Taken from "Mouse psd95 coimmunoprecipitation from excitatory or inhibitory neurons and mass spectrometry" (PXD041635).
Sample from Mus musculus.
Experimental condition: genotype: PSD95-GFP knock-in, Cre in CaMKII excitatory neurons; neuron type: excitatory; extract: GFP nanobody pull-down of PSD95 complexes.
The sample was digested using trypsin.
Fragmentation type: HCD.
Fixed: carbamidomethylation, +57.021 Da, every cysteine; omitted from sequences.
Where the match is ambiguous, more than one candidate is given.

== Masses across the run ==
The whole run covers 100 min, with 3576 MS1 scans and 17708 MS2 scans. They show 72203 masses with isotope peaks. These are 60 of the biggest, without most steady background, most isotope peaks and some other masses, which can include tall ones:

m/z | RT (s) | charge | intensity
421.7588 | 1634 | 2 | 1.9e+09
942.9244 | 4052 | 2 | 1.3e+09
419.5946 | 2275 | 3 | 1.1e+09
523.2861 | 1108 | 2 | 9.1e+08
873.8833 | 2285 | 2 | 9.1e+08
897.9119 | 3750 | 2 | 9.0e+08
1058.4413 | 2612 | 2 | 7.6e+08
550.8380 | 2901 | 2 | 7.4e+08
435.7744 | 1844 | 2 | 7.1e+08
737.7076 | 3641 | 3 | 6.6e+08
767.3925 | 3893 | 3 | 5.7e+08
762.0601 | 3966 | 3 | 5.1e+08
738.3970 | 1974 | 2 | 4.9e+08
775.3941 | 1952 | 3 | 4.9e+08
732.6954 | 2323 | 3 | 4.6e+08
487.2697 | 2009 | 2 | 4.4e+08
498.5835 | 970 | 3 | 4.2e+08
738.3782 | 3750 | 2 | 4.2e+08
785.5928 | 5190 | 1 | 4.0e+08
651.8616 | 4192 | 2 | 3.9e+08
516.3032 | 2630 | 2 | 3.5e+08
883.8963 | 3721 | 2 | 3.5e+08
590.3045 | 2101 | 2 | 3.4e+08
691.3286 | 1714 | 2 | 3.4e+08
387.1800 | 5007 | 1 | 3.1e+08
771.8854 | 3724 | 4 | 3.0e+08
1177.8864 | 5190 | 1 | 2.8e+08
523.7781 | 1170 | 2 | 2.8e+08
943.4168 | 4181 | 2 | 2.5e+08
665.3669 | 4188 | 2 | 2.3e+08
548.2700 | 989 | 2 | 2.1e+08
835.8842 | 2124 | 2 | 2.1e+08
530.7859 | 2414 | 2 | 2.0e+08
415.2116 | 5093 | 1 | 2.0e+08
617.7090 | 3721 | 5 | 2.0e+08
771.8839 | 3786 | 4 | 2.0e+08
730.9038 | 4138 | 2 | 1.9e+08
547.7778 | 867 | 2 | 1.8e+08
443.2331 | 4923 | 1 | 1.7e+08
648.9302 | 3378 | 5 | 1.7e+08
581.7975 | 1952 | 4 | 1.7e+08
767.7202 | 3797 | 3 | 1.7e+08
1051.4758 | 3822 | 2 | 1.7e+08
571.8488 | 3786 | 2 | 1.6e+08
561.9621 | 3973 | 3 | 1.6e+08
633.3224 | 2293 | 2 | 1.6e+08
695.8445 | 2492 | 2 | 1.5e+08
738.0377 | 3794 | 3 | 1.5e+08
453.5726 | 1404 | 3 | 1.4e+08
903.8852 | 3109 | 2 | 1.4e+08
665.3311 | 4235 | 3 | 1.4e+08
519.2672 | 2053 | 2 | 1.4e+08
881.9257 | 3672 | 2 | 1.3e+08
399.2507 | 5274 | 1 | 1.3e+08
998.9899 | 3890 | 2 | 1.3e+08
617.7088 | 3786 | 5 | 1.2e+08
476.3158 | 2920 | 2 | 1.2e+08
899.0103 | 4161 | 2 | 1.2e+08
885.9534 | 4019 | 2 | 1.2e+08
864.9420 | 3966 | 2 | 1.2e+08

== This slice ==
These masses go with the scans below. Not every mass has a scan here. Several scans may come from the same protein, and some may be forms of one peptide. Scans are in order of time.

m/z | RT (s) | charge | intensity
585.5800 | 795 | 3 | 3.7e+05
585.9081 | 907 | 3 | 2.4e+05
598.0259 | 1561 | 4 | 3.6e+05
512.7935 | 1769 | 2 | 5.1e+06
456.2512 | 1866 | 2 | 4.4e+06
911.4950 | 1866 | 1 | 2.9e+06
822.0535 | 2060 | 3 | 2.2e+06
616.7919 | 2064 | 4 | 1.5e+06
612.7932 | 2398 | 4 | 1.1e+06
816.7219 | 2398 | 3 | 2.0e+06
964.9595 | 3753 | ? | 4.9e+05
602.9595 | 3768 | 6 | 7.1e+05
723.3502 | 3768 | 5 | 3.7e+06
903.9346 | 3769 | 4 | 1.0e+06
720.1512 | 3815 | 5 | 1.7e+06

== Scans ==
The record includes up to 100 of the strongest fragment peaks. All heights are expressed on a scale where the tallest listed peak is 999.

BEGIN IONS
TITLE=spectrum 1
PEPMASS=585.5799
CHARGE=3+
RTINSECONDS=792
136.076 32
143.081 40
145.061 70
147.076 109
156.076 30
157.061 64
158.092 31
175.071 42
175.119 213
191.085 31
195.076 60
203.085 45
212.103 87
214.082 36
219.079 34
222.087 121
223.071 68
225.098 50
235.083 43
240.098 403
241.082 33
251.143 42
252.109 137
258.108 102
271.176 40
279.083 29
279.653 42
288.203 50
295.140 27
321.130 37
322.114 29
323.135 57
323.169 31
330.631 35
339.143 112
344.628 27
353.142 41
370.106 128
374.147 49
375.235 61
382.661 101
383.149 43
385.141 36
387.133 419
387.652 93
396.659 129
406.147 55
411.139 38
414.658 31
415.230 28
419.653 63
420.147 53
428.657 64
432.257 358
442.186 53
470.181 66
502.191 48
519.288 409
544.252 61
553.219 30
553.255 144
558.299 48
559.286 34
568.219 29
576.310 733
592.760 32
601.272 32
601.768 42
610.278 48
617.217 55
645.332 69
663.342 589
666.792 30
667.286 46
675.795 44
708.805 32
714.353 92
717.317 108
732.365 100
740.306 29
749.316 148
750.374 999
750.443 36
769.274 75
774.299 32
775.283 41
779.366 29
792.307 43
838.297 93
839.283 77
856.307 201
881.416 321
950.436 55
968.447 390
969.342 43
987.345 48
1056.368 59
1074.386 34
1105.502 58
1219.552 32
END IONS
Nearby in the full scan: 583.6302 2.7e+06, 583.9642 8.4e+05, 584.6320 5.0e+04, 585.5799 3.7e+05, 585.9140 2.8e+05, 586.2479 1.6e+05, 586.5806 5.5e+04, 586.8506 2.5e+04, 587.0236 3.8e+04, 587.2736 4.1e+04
Ions assigned: y(1) +R (175.119), y(2) +L (288.203), y(3) +S (375.235), y(4) +G (432.257), y(5) +S (519.288), y(6) +G (576.310), y(7) +S (663.342), y(8) +S (750.374), y(9) +M (881.416), y(10) +S (968.447), y(11) +H (1105.502), y(11)^2+ (553.255), y(12) +N (1219.552), y(12)^2+ (610.278), y(13)^2+ +M (675.795), y(14)^2+ +M[Oxidation] (749.316), b(2) +EQ (258.108), y(1)-NH3 (158.092), y(2)-NH3 (271.176), y(4)-NH3 (415.230), y(5)-H2O^2+ (251.143), y(6)-H2O (558.299), y(6)-NH3 (559.286), y(6)-H2O^2+ (279.653), y(7)-H2O (645.332), y(7)-H2O^2+ (323.169), y(8)-H2O (732.365), y(10)-H2O (950.436), y(11)-H2O^2+ (544.252), y(12)-H2O^2+ (601.272), y(12)-NH3^2+ (601.768), y(13)-H2O^2+ (666.792), y(13)-NH3^2+ (667.286), y(14)-CH4SO^2+ (717.317), y(14)-H2O^2+ (740.306), b(2)-H2O (240.098), b(2)-NH3 (241.082), b(3)-H2O (387.133), b(6)-H2O (769.274), b(6)-H2O^2+ (385.141), b(7)-H2O (856.307), b(7)-H2O^2+ (428.657), b(8)-H2O (987.345), b(9)-H2O (1074.386), internal-SG (145.061), internal-SS-CO (147.076), internal-SS-H2O (157.061), internal-SS (175.071), internal-SM-CO (191.085), internal-SM (219.079), internal-HS (225.098), internal-NH (252.109), internal-M[Oxidation]M (279.083), internal-NHS-H2O (321.130), internal-NHS (339.143), internal-MNH (383.149), internal-MNHS (470.181)
ID: EQM[Oxidation]MNHSMSSGSGSLR
Confidence in the match: 99%
Also possible: none found
Source protein: Disks large homolog 2 (Dlg2, Q91XM9)

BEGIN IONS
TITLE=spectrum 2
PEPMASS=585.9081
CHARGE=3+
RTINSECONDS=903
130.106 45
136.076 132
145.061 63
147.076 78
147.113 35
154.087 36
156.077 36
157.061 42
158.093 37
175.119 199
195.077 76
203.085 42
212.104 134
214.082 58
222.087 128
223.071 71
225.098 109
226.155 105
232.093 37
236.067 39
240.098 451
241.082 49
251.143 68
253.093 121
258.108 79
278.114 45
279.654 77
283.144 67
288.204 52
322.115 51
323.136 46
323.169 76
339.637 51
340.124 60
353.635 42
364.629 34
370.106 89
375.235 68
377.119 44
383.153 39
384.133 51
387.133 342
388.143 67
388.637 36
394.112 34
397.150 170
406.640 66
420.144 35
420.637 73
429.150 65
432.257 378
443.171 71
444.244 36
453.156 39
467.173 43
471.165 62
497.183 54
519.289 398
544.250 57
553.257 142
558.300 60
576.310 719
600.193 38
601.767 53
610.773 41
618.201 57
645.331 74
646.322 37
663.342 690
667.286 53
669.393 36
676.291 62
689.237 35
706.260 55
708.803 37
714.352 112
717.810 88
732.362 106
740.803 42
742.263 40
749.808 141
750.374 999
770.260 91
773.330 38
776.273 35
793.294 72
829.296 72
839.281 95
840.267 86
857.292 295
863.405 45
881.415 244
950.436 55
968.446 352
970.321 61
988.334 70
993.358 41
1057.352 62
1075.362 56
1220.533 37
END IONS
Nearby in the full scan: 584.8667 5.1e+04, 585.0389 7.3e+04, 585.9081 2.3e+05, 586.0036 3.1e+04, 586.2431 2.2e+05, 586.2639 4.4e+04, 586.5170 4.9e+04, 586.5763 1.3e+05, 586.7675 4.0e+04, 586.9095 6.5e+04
Against scan 1, this peptide measures about 0.98 Da heavier. The peaks in common include scan 1's y(4), y(5), y(6), y(7), y(8), y(9), y(10) and y(11)^2+. Shifted by that mass, divided by the ion's charge: scan 1's y(12) to 1220.533, y(12)^2+ to 610.773, y(13)^2+ to 676.291, y(14)^2+ to 749.808.
Ions assigned: y(1) +R (175.119), y(2) +L (288.204), y(3) +S (375.235), y(4) +G (432.257), y(5) +S (519.289), y(6) +G (576.310), y(7) +S (663.342), y(8) +S (750.374), y(9) +M (881.415), y(10) +S (968.446), y(11)^2+ +H (553.257), y(12) +N[Deamidated] (1220.533), y(12)^2+ (610.773), y(13)^2+ +M (676.291), y(14)^2+ +M[Oxidation] (749.808), b(2) +EQ (258.108), y(1)-NH3 (158.093), y(5)-H2O^2+ (251.143), y(6)-H2O (558.300), y(6)-H2O^2+ (279.654), y(7)-H2O (645.331), y(7)-NH3 (646.322), y(7)-H2O^2+ (323.169), y(8)-H2O (732.362), y(9)-H2O (863.405), y(10)-H2O (950.436), y(11)-H2O^2+ (544.250), y(12)-H2O^2+ (601.767), y(13)-H2O^2+ (667.286), y(14)-CH4SO^2+ (717.810), y(14)-H2O^2+ (740.803), b(2)-H2O (240.098), b(2)-NH3 (241.082), b(3)-H2O (387.133), b(6)-H2O (770.260), b(7)-H2O (857.292), b(7)-H2O^2+ (429.150), b(8)-H2O (988.334), b(9)-H2O (1075.362), internal-SG (145.061), internal-SSG-H2O (214.082), internal-HS (225.098), internal-SSG (232.093), internal-N[Deamidated]H (253.093), internal-N[Deamidated]HS-H2O (322.115), internal-N[Deamidated]HS (340.124), internal-MN[Deamidated]H (384.133), internal-M[Oxidation]MN[Deamidated] (394.112), internal-HSMS (443.171), internal-MN[Deamidated]HS (471.165)
ID: EQM[Oxidation]MN[Deamidated]HSMSSGSGSLR
Confidence in the match: 99%
Also possible: none found
Source protein: Disks large homolog 2 (Dlg2, Q91XM9)

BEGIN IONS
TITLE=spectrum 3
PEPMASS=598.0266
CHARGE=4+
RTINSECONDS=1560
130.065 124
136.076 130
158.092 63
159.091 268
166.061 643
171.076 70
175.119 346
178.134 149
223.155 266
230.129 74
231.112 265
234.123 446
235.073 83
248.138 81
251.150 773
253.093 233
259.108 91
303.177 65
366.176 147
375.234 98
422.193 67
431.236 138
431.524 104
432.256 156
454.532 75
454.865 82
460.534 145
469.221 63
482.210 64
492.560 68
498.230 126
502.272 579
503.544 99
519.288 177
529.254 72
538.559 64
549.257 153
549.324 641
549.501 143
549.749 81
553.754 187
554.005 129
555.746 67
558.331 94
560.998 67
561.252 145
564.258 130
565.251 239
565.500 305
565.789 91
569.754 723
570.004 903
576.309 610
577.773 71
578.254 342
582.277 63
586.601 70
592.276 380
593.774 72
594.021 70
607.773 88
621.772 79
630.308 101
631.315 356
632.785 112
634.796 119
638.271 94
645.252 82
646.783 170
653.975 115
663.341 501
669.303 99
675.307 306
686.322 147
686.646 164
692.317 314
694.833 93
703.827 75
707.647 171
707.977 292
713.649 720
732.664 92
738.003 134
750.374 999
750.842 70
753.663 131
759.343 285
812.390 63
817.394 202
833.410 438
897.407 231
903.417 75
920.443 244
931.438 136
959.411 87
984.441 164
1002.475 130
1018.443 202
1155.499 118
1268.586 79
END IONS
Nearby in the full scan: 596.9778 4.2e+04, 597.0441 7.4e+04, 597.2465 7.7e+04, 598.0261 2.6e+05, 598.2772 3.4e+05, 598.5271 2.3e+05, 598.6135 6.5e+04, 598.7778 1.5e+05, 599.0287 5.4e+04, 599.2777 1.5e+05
Against scan 1, the neutral mass is about 634.36 Da heavier. The peaks in common include scan 1's y(1), y(3), y(4), y(5), y(6), y(7) and y(8).
Ions assigned: y(1) +R (175.119), y(3) +SL (375.234), y(4) +G (432.256), y(5) +S (519.288), y(6) +G (576.309), y(7) +S (663.341), y(8) +S (750.374), y(9) +M[Oxidation] (897.407), y(10) +S (984.441), y(11)^2+ +H (561.252), y(18)^3+ (675.307), y(19)^3+ +D (713.649), y(20)^3+ +H (759.343), y(20)^4+ (569.754), b(2) +IH (251.150), b(3) +D (366.176), b(9)^2+ (577.773), b(10) +N (1268.586), b(10)^2+ (634.796), b(11)^3+ +H (469.221), b(12)^3+ +S (498.230), y(1)-NH3 (158.092), y(9)-CH4SO (833.410), y(10)-CH4SO (920.443), y(11)-CH4SO^2+ (529.254), a(2) (223.155), y(20)^4+ 13C (570.004)
ID: IHDLREQMMNHSM[Oxidation]SSGSGSLR
Confidence in the match: 99%
Also possible: none found
Source protein: Disks large homolog 2 (Dlg2, Q91XM9)

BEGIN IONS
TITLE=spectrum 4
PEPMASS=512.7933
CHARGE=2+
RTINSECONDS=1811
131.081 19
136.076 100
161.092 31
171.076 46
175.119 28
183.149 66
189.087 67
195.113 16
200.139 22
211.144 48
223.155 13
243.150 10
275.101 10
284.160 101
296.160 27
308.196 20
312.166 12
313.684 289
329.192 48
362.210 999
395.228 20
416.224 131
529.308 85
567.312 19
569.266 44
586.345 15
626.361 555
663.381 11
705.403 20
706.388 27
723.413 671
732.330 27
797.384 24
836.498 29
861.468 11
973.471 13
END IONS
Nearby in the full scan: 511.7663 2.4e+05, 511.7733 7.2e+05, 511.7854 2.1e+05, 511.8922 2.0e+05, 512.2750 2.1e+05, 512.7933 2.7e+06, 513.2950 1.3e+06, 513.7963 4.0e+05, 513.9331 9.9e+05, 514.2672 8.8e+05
Ions assigned: y(1) +R (175.119), y(3) +PG (329.192), y(4) +S (416.224), y(5) +I (529.308), y(6) +P (626.361), y(6)^2+ (313.684), y(7) +P (723.413), y(7)^2+ (362.210), y(8) +L (836.498), b(2) +TS (189.087), y(3)-NH3 (312.166), y(7)-H2O (705.403), y(7)-NH3 (706.388), b(2)-H2O (171.076), b(3)-H2O (284.160), a(2) (161.092), internal-LP-CO (183.149), internal-PP (195.113), internal-LP (211.144), internal-LPP (308.196), internal-SLPP (395.228)
ID: TSLPPISPGR
Confidence in the match: 99%
Also possible: none found
Source protein: Disks large homolog 2 (Dlg2, Q91XM9)

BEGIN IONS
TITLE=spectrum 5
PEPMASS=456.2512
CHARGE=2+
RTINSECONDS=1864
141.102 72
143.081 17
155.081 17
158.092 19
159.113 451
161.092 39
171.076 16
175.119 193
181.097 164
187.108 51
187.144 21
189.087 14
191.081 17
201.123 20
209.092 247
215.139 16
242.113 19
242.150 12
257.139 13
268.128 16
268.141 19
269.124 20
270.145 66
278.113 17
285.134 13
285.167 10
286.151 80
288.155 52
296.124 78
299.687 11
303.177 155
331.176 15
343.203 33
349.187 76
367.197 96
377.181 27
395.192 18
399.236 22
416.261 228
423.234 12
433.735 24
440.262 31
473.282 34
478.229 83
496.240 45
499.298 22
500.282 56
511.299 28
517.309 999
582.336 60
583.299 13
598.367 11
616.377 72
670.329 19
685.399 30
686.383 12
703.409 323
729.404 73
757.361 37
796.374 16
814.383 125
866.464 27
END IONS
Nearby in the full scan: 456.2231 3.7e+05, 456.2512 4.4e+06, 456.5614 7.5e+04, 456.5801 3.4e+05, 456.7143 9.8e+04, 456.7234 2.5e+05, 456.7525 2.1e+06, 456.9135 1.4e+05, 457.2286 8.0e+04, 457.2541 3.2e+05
Ions assigned: y(1) +R (175.119), y(2) +Q (303.177), y(3) +L (416.261), y(4) +T (517.309), y(5) +V (616.377), y(6) +S (703.409), b(2) +[Gln->pyro-Glu]-QP (209.092), b(3) +S (296.124), b(4) +V (395.192), b(5) +T (496.240), y(1)-NH3 (158.092), y(2)-H2O (285.167), y(2)-NH3 (286.151), y(3)-NH3 (399.236), y(4)-H2O (499.298), y(4)-NH3 (500.282), y(5)-H2O (598.367), y(5)-H2O^2+ (299.687), y(6)-H2O (685.399), y(6)-NH3 (686.383), y(6)-H2O^2+ (343.203), b(2)-H2O (191.081), b(3)-H2O (278.113), b(4)-H2O (377.181), b(5)-H2O (478.229), a(2) (181.097), a(3) (268.128), a(4) (367.197), internal-SV-CO (159.113), internal-SV (187.108), internal-TL-CO (187.144), internal-VT (201.123), internal-TL (215.139), internal-LQ (242.150), internal-SVT-H2O (270.145), internal-SVT (288.155)
ID: [Gln->pyro-Glu]-QPSVTLQR
Confidence in the match: 99%
Also possible: none found
Source protein: Disks large homolog 2 (Dlg2, Q91XM9)

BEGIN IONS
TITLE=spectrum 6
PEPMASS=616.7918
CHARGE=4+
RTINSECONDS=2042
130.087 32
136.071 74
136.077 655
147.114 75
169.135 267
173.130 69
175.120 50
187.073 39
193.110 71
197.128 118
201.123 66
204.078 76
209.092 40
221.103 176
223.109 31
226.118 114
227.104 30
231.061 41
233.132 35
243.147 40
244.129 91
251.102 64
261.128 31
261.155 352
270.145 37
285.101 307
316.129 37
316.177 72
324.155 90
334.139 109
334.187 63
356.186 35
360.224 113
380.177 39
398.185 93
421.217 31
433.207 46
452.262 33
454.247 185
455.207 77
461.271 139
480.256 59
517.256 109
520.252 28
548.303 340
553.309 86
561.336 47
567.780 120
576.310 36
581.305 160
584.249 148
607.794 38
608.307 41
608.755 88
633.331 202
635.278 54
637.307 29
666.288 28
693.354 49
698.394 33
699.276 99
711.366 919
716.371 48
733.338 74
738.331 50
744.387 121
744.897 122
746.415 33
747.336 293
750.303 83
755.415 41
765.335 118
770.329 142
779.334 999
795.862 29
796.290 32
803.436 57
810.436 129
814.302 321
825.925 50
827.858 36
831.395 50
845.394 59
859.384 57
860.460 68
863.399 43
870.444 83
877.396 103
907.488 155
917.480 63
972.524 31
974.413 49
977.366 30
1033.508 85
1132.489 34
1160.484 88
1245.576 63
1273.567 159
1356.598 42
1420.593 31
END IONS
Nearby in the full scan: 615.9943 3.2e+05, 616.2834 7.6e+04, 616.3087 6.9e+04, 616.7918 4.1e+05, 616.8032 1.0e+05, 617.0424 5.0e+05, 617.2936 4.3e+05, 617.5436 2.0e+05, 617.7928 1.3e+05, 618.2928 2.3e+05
Ions assigned: y(1) +K (147.114), y(2) +N (261.155), y(3) +V (360.224), y(4) +T (461.271), y(5) +S (548.303), y(6) +Y (711.366), y(6)^2+ (356.186), y(7) +V (810.436), y(8) +P (907.488), y(8)^2+ (454.247), y(14)^2+ (825.925), b(2) +HM[Oxidation] (285.101), b(3) +L (398.185), b(4) +G (455.207), b(5) +E (584.249), b(6) +D (699.276), b(7) +D (814.302), b(8) +Y (977.366), b(11)^2+ +TRP (666.288), b(13)^2+ +PE (779.334), b(14)^2+ +P (827.858), b(15)^2+ +V (877.396), y(1)-NH3 (130.087), y(2)-H2O (243.147), y(2)-NH3 (244.129), y(6)-H2O (693.354), b(2)-CH4SO (221.103), b(3)-CH4SO (334.187), b(3)-H2O (380.177), b(5)-CH4SO (520.252), b(6)-CH4SO (635.278), b(7)-CH4SO (750.303), b(7)-H2O (796.290), b(10)-H2O^2+ (608.755), b(13)-H2O^2+ (770.329), internal-PV-CO (169.135), internal-TV-CO (173.130), internal-GE (187.073), internal-PV (197.128), internal-TV (201.123), internal-PE-H2O (209.092), internal-YS-CO (223.109), internal-PE (227.104), internal-DD (231.061), internal-M[Oxidation]L-CO (233.132), internal-YS (251.102), internal-M[Oxidation]L (261.128), internal-PPE (324.155), internal-YTR (421.217), internal-TRPP (452.262), internal-RPPE (480.256), imm(Y) (136.077)
ID: HM[Oxidation]LGEDDYTRPPEPVYSTVNK
Confidence in the match: 99%
Also possible: none found
Source protein: Disks large homolog 2 (Dlg2, Q91XM9)

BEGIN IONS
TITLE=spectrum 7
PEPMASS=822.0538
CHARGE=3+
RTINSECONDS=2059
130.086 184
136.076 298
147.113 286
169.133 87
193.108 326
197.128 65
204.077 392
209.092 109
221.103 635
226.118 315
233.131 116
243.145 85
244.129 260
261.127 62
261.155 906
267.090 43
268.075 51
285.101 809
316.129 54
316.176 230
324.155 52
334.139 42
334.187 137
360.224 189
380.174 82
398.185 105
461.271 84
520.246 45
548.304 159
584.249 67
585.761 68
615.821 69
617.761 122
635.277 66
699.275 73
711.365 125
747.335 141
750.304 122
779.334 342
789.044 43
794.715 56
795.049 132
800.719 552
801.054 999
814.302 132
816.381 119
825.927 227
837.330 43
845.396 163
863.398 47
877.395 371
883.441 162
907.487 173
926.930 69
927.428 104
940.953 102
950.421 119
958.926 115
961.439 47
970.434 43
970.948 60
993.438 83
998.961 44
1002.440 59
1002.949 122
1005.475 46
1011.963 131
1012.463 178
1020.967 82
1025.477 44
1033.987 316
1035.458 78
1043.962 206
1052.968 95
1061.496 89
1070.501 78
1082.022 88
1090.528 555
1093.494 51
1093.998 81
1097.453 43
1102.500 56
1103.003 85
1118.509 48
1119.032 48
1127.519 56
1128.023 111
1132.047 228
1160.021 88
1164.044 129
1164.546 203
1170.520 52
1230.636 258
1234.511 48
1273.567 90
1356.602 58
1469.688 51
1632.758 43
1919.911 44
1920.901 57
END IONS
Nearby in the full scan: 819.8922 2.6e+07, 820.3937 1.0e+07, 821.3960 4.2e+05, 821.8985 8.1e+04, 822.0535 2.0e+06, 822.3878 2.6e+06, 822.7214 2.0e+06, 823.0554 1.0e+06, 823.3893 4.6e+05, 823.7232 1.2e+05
The same neutral mass as scan 6, in a different charge state and at about the same time. The peaks in common include that scan's y(1), y(2), y(3), y(4), y(5), y(6), y(8) and y(14)^2+.
Ions assigned: y(1) +K (147.113), y(2) +N (261.155), y(3) +V (360.224), y(4) +T (461.271), y(5) +S (548.304), y(6) +Y (711.365), y(8) +PV (907.487), y(11) +PPE (1230.636), y(11)^2+ (615.821), y(14)^2+ +YTR (825.927), y(15)^2+ +D (883.441), y(16)^2+ +D (940.953), y(17)^2+ +E (1005.475), y(18)^2+ +G (1033.987), y(19)^2+ +L (1090.528), y(20)^2+ +M[Oxidation] (1164.044), b(2) +HM[Oxidation] (285.101), b(3) +L (398.185), b(5) +GE (584.249), b(6) +D (699.275), b(7) +D (814.302), b(10) +YTR (1234.511), b(10)^2+ (617.761), b(13)^2+ +PPE (779.334), b(15)^2+ +PV (877.395), b(16)^2+ +Y (958.926), b(17)^2+ +S (1002.440), b(18)^2+ +T (1052.968), b(19)^2+ +V (1102.500), y(1)-NH3 (130.086), y(2)-H2O (243.145), y(2)-NH3 (244.129), y(18)-NH3^2+ (1025.477), y(19)-NH3^2+ (1082.022), y(20)-CH4SO^2+ (1132.047), b(2)-CH4SO (221.103), b(2)-H2O (267.090), b(3)-CH4SO (334.187), b(3)-H2O (380.174), b(6)-CH4SO (635.277), b(7)-CH4SO (750.304), b(10)-CH4SO (1170.520), b(16)-NH3^2+ (950.421), b(17)-H2O^2+ (993.438), b(18)-H2O^2+ (1043.962), b(19)-H2O^2+ (1093.494), prec-CH4SO^3+ (800.719), prec-NH3^3+ (816.381), internal-PV-CO (169.133), internal-PV (197.128), internal-M[Oxidation]L-CO (233.131), internal-M[Oxidation]L (261.127), internal-PPE (324.155), imm(Y) (136.076), prec-CH4SO^3+ 13C (801.054), b(17)^2+ 13C (1002.949), b(19)-H2O^2+ 13C (1093.998), b(19)^2+ 13C (1103.003), y(20)^2+ 13C (1164.546)
ID: HM[Oxidation]LGEDDYTRPPEPVYSTVNK
Confidence in the match: 99%
Also possible: none found
Source protein: Disks large homolog 2 (Dlg2, Q91XM9)

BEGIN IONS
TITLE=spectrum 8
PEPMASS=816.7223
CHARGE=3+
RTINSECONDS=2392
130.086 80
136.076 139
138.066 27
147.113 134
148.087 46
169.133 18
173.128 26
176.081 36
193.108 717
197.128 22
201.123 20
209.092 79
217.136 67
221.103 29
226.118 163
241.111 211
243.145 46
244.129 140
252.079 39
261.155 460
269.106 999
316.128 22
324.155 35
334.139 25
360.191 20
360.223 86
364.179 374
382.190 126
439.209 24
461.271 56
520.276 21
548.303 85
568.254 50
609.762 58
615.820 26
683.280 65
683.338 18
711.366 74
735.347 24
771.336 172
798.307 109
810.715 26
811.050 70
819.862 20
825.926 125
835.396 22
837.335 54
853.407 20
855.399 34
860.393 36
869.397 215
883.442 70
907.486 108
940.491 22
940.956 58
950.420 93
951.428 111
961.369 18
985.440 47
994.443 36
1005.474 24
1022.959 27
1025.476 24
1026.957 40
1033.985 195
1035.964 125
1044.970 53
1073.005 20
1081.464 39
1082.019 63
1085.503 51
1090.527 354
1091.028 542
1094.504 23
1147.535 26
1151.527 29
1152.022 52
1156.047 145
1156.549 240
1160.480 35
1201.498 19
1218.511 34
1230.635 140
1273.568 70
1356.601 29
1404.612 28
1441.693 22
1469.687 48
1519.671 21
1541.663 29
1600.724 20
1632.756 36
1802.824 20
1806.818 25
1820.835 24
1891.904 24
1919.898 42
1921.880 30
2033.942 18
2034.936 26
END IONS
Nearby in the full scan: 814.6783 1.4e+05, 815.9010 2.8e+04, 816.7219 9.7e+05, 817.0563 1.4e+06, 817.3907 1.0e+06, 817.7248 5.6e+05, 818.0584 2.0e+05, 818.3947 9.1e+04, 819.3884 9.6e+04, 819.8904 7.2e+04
Compared with scan 6, the neutral mass is about 15.99 Da lighter. Recurring here: that scan's y(1), y(2), y(3), y(4), y(5), y(6), y(8) and y(14)^2+. Moved by the same mass: that scan's b(2) to 269.106, b(3) to 382.190, b(4) to 439.209, b(5) to 568.254, b(6) to 683.280.
Ions assigned: y(1) +K (147.113), y(2) +N (261.155), y(3) +V (360.223), y(4) +T (461.271), y(5) +S (548.303), y(6) +Y (711.366), y(8) +PV (907.486), y(11) +PPE (1230.635), y(11)^2+ (615.820), y(14)^2+ +YTR (825.926), y(15)^2+ +D (883.442), y(16)^2+ +D (940.956), y(17)^2+ +E (1005.474), y(18)^2+ +G (1033.985), y(19)^2+ +L (1090.527), y(20)^2+ +M (1156.047), b(2) +HM (269.106), b(3) +L (382.190), b(4) +G (439.209), b(5) +E (568.254), b(6) +D (683.280), b(7) +D (798.307), b(8) +Y (961.369), b(10) +TR (1218.511), b(10)^2+ (609.762), b(13) +PPE (1541.663), b(13)^2+ (771.336), b(14)^2+ +P (819.862), b(15)^2+ +V (869.397), b(17)^2+ +YS (994.443), b(18)^2+ +T (1044.970), b(19)^2+ +V (1094.504), b(20)^2+ +N (1151.527), y(1)-NH3 (130.086), y(2)-H2O (243.145), y(2)-NH3 (244.129), y(18)-NH3^2+ (1025.476), y(19)-NH3^2+ (1082.019), y(20)-NH3^2+ (1147.535), b(3)-H2O (364.179), b(10)-NH3 (1201.498), b(15)-H2O^2+ (860.393), b(17)-H2O^2+ (985.440), b(18)-H2O^2+ (1035.964), b(19)-H2O^2+ (1085.503), a(2) (241.111), prec-H2O^3+ (810.715), prec-NH3^3+ (811.050), internal-PV-CO (169.133), internal-TV-CO (173.128), internal-PV (197.128), internal-TV (201.123), internal-PPE (324.155), internal-PVY (360.191), internal-PPEPV (520.276), internal-PPEPVY (683.338), imm(Y) (136.076), y(19)^2+ 13C (1091.028), b(20)^2+ 13C (1152.022), y(20)^2+ 13C (1156.549)
ID: HMLGEDDYTRPPEPVYSTVNK
Confidence in the match: 99%
Also possible: none found
Source protein: Disks large homolog 2 (Dlg2, Q91XM9)

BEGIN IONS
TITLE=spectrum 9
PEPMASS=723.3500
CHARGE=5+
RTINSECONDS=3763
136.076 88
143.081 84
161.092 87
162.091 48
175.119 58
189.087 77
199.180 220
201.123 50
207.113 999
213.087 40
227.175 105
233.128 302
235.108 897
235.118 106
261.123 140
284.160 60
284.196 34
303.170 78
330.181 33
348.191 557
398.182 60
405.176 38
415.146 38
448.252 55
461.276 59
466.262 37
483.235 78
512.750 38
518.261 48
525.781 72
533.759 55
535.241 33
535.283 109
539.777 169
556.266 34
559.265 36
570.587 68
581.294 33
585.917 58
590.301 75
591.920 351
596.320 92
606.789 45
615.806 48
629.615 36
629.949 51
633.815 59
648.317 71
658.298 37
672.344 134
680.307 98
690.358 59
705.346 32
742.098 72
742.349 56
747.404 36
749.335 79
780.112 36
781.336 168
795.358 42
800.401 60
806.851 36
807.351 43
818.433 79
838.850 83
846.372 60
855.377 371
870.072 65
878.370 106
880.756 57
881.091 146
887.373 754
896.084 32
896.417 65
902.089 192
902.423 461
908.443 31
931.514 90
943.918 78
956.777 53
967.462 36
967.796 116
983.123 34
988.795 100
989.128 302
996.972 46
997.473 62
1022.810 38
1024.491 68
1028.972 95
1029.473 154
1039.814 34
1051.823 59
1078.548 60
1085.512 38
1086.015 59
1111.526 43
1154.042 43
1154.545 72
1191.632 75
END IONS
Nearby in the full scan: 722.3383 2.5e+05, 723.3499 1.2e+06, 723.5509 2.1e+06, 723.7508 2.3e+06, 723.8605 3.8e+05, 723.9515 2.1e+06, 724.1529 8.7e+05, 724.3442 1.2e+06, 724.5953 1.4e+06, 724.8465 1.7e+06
Ions assigned: y(1) +R (175.119), y(4) +TAT (448.252), y(5) +S (535.283), y(6) +H (672.344), y(7) +Q (800.401), y(9) +HS (1024.491), y(9)^2+ (512.750), y(10) +S (1111.526), y(10)^2+ (556.266), y(11)^2+ +T (606.789), y(12)^2+ +M[Oxidation] (680.307), y(14)^2+ +SD (781.336), y(15)^2+ +D (838.850), y(16)^2+ +P (887.373), y(16)^3+ (591.920), y(17)^2+ +L (943.918), y(17)^3+ (629.615), y(19)^2+ +GL (1028.972), y(20)^2+ +L (1085.512), y(21)^2+ +H (1154.042), y(24)^3+ +PHY (902.089), y(26)^3+ +PY (988.795), b(2) +SF (235.108), b(3) +L (348.191), b(4) +L (461.276), y(5)-NH3 (518.261), y(14)-CH4SO^2+ (749.335), y(15)-CH4SO^2+ (806.851), y(16)-CH4SO^2+ (855.377), y(16)-H2O^2+ (878.370), y(19)-CH4SO^2+ (996.972), b(3)-H2O (330.181), a(2) (207.113), internal-ST-CO (161.092), internal-ST (189.087), internal-LL-CO (199.180), internal-LS (201.123), internal-PD (213.087), internal-LL (227.175), internal-PY-CO (233.128), internal-PH (235.118), internal-PY (261.123), internal-LGL (284.196), internal-YPH (398.182), internal-PDSD (415.146), internal-PHYH (535.241), internal-PYPHY (658.298), internal-PHYHLG (705.346), internal-PYPHYH (795.358), imm(Y) (136.076), y(17)^3+ 13C (629.949), y(15)-CH4SO^2+ 13C (807.351), y(24)^3+ 13C (902.423), y(26)^3+ 13C (989.128), y(19)-CH4SO^2+ 13C (997.473), y(19)^2+ 13C (1029.473), y(20)^2+ 13C (1086.015), y(21)^2+ 13C (1154.545)
ID: SFLLSTPYPHYHLGLLPDSDM[Oxidation]TSHSQHSTATR
Confidence in the match: 99%
Also possible: none found
Source protein: Disks large homolog 2 (Dlg2, Q91XM9)

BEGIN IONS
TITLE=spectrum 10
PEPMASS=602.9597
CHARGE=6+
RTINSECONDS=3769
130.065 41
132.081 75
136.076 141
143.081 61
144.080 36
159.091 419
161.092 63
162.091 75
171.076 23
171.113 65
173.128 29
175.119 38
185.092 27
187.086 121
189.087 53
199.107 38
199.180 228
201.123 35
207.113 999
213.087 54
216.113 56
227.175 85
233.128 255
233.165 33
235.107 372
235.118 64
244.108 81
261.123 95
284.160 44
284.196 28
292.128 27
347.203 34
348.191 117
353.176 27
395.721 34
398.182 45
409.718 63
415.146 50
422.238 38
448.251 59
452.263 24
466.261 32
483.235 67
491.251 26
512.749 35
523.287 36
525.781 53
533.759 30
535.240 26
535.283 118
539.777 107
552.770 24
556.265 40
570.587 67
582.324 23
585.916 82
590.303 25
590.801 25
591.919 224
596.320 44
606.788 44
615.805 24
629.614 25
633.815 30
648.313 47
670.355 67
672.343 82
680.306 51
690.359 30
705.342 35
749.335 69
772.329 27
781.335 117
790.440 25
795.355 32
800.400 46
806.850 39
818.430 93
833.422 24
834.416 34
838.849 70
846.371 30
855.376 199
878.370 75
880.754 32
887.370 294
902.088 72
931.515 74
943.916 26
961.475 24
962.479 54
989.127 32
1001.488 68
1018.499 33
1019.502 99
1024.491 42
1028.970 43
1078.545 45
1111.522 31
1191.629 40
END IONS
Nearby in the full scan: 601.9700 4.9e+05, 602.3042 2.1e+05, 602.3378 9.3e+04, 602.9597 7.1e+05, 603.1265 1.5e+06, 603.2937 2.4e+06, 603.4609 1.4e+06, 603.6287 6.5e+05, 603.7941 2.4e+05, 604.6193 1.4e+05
Same neutral mass as scan 9, in a different charge state and at about the same time. Shared peaks include that scan's y(14)^2+, y(15)^2+, y(16)^2+, y(16)^3+, y(17)^2+, y(17)^3+, y(19)^2+ and y(24)^3+.
Ions assigned: y(1) +R (175.119), y(3) +AT (347.203), y(4) +T (448.251), y(5) +S (535.283), y(6) +H (672.343), y(7) +Q (800.400), y(9) +HS (1024.491), y(9)^2+ (512.749), y(10) +S (1111.522), y(10)^2+ (556.265), y(11)^2+ +T (606.788), y(12)^2+ +M[Oxidation] (680.306), y(14)^2+ +SD (781.335), y(15)^2+ +D (838.849), y(16)^2+ +P (887.370), y(16)^3+ (591.919), y(17)^2+ +L (943.916), y(17)^3+ (629.614), y(19)^2+ +GL (1028.970), y(24)^3+ (902.088), b(2) +SF (235.107), b(3) +L (348.191), y(4)-NH3^2+ (216.113), y(14)-CH4SO^2+ (749.335), y(14)-H2O^2+ (772.329), y(15)-CH4SO^2+ (806.850), y(16)-CH4SO^2+ (855.376), y(16)-H2O^2+ (878.370), a(2) (207.113), internal-ST-CO (161.092), internal-ST-H2O (171.076), internal-LG (171.113), internal-LS-CO (173.128), internal-PD-CO (185.092), internal-ST (189.087), internal-TP (199.107), internal-LL-CO (199.180), internal-LS (201.123), internal-PD (213.087), internal-LL (227.175), internal-PY-CO (233.128), internal-PH (235.118), internal-PY (261.123), internal-LGL (284.196), internal-YPH (398.182), internal-PDSD (415.146), internal-PHYH (535.240), internal-PHYHLG (705.342), internal-PYPHYH (795.355), imm(Y) (136.076)
ID: SFLLSTPYPHYHLGLLPDSDM[Oxidation]TSHSQHSTATR
Confidence in the match: 99%
Also possible: none found
Source protein: Disks large homolog 2 (Dlg2, Q91XM9)

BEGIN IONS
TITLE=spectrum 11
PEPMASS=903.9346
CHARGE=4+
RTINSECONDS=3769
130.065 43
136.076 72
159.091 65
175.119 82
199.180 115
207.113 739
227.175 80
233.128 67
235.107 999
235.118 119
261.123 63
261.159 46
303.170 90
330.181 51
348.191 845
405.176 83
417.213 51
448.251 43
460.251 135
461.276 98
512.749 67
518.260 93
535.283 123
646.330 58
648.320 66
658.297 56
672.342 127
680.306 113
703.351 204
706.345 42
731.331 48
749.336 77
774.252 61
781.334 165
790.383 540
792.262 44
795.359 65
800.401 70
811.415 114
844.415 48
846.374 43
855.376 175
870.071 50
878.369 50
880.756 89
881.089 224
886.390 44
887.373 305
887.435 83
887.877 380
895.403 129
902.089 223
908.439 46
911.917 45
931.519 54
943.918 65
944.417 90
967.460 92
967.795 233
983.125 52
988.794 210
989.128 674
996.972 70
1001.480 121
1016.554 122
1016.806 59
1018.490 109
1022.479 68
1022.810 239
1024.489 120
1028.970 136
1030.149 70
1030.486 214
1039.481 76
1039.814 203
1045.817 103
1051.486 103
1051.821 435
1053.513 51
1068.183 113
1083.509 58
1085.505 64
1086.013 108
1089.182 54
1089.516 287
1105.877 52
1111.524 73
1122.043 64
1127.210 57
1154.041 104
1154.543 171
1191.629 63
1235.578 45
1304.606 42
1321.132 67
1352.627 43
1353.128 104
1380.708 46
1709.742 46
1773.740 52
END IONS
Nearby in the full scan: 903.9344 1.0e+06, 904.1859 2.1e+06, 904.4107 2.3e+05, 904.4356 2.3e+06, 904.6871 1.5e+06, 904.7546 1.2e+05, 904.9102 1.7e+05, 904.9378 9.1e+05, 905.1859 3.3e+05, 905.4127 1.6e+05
Same neutral mass as scan 9, in a different charge state and at about the same time. The peaks in common include that scan's y(14)^2+, y(16)^2+, y(17)^2+, y(19)^2+, y(20)^2+, y(21)^2+, y(24)^3+ and y(26)^3+.
Ions assigned: y(1) +R (175.119), y(4) +TAT (448.251), y(5) +S (535.283), y(6) +H (672.342), y(7) +Q (800.401), y(8) +S (887.435), y(9) +H (1024.489), y(9)^2+ (512.749), y(10) +S (1111.524), y(12)^2+ +M[Oxidation]T (680.306), y(14)^2+ +SD (781.334), y(16) +PD (1773.740), y(16)^2+ (887.373), y(17)^2+ +L (943.918), y(19)^2+ +GL (1028.970), y(20)^2+ +L (1085.505), y(21)^2+ +H (1154.041), y(22)^2+ +Y (1235.578), y(24)^2+ +PH (1352.627), y(24)^3+ (902.089), y(26)^3+ +PY (988.794), y(27)^3+ +T (1022.479), y(28)^3+ +S (1051.486), y(29)^3+ +L (1089.182), b(2) +SF (235.107), b(3) +L (348.191), b(4) +L (461.276), b(29)^3+ (1089.516), y(5)-NH3 (518.260), y(14)-CH4SO^2+ (749.336), y(16)-CH4SO (1709.742), y(16)-CH4SO^2+ (855.376), y(16)-H2O^2+ (878.369), y(17)-CH4SO^2+ (911.917), y(19)-CH4SO^2+ (996.972), y(20)-CH4SO^2+ (1053.513), y(21)-CH4SO^2+ (1122.043), b(3)-H2O (330.181), a(2) (207.113), internal-LL-CO (199.180), internal-LL (227.175), internal-PY-CO (233.128), internal-PH (235.118), internal-PY (261.123), internal-FL (261.159), internal-PHYHL (648.320), internal-PYPHY (658.297), internal-PYPHYH (795.359), imm(Y) (136.076), y(16)^2+ 13C (887.877), y(17)^2+ 13C (944.417), y(26)^3+ 13C (989.128), y(27)^3+ 13C (1022.810), y(20)^2+ 13C (1086.013), y(21)^2+ 13C (1154.543), y(24)^2+ 13C (1353.128)
ID: SFLLSTPYPHYHLGLLPDSDM[Oxidation]TSHSQHSTATR
Confidence in the match: 99%
Also possible: none found
Source protein: Disks large homolog 2 (Dlg2, Q91XM9)

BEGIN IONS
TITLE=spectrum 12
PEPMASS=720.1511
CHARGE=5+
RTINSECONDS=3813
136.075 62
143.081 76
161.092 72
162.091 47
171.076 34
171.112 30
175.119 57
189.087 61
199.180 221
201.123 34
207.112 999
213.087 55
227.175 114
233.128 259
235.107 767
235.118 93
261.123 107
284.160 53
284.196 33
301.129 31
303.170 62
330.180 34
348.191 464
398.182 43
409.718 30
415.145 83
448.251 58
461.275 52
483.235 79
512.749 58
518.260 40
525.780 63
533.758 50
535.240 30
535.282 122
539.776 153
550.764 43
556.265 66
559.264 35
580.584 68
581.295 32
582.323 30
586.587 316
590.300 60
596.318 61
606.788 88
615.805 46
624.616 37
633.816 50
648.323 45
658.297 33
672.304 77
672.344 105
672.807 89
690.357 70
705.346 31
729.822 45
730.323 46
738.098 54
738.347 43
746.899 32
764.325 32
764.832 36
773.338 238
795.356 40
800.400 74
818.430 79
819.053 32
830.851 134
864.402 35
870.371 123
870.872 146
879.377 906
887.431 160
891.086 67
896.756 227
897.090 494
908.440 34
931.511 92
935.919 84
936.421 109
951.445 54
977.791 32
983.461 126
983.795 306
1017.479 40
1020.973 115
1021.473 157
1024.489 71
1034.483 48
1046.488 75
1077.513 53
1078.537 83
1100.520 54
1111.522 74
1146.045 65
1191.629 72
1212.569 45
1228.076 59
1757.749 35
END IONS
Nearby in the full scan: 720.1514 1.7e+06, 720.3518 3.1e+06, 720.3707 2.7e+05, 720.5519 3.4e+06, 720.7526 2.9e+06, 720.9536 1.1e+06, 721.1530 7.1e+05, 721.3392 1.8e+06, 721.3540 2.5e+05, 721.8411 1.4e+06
Against scan 11, this peptide measures about 15.99 Da lighter. Shared peaks include scan 11's y(4), y(5), y(6), y(7), y(8), y(9), y(9)^2+ and y(10). Shifted by that mass, divided by the ion's charge: scan 11's y(12)^2+ to 672.304, y(14)^2+ to 773.338, y(16) to 1757.749, y(16)^2+ to 879.377, y(17)^2+ to 935.919.
Ions assigned: y(1) +R (175.119), y(4) +TAT (448.251), y(5) +S (535.282), y(6) +H (672.344), y(7) +Q (800.400), y(8) +S (887.431), y(9) +H (1024.489), y(9)^2+ (512.749), y(10) +S (1111.522), y(10)^2+ (556.265), y(11) +T (1212.569), y(11)^2+ (606.788), y(12)^2+ +M (672.304), y(13)^2+ +D (729.822), y(14)^2+ +S (773.338), y(15)^2+ +D (830.851), y(16) +P (1757.749), y(16)^2+ (879.377), y(16)^3+ (586.587), y(17)^2+ +L (935.919), y(19)^2+ +GL (1020.973), y(20)^2+ +L (1077.513), y(21)^2+ +H (1146.045), y(23)^3+ +HY (864.402), y(24)^3+ +P (896.756), y(26)^3+ +PY (983.461), b(2) +SF (235.107), b(3) +L (348.191), b(4) +L (461.275), y(5)-NH3 (518.260), y(14)-H2O^2+ (764.325), y(14)-NH3^2+ (764.832), y(16)-H2O^2+ (870.371), y(16)-NH3^2+ (870.872), b(3)-H2O (330.180), a(2) (207.112), internal-ST-CO (161.092), internal-ST-H2O (171.076), internal-LG (171.112), internal-ST (189.087), internal-LL-CO (199.180), internal-LS (201.123), internal-PD (213.087), internal-LL (227.175), internal-PY-CO (233.128), internal-PH (235.118), internal-PY (261.123), internal-LGL (284.196), internal-HY (301.129), internal-YPH (398.182), internal-PDSD (415.145), internal-PHYH (535.240), internal-PHYHL (648.323), internal-PYPHY (658.297), internal-PHYHLG (705.346), internal-PYPHYH (795.356), imm(Y) (136.075), y(12)^2+ 13C (672.807), y(13)^2+ 13C (730.323), y(24)^3+ 13C (897.090), y(17)^2+ 13C (936.421), y(26)^3+ 13C (983.795), y(19)^2+ 13C (1021.473)
ID: SFLLSTPYPHYHLGLLPDSDMTSHSQHSTATR
Confidence in the match: 99%
Also possible: none found
Source protein: Disks large homolog 2 (Dlg2, Q91XM9)

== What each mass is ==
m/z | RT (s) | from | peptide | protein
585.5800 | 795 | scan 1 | EQM[Oxidation]MNHSMSSGSGSLR | Dlg2
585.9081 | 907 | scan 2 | EQM[Oxidation]MN[Deamidated]HSMSSGSGSLR | Dlg2
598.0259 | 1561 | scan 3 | IHDLREQMMNHSM[Oxidation]SSGSGSLR | Dlg2
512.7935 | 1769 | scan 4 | TSLPPISPGR | Dlg2
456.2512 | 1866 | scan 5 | [Gln->pyro-Glu]-QPSVTLQR | Dlg2
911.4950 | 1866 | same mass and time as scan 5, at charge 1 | [Gln->pyro-Glu]-QPSVTLQR | Dlg2
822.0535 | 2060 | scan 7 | HM[Oxidation]LGEDDYTRPPEPVYSTVNK | Dlg2
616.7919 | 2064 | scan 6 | HM[Oxidation]LGEDDYTRPPEPVYSTVNK | Dlg2
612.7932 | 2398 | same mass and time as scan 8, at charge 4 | HMLGEDDYTRPPEPVYSTVNK | Dlg2
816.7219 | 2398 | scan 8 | HMLGEDDYTRPPEPVYSTVNK | Dlg2
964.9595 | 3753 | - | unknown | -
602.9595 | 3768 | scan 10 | SFLLSTPYPHYHLGLLPDSDM[Oxidation]TSHSQHSTATR | Dlg2
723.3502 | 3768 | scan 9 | SFLLSTPYPHYHLGLLPDSDM[Oxidation]TSHSQHSTATR | Dlg2
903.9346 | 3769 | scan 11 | SFLLSTPYPHYHLGLLPDSDM[Oxidation]TSHSQHSTATR | Dlg2
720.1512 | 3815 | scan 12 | SFLLSTPYPHYHLGLLPDSDMTSHSQHSTATR | Dlg2

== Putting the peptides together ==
- Scans 1, 2, 3, 4, 5, 6, 7, 8, 9, 10, 11 and 12: 6 peptides of Disks large homolog 2 (Dlg2, Q91XM9). These scans cover residues 317-326, 333-353, 372-411 and 512-532 of its 852 residues.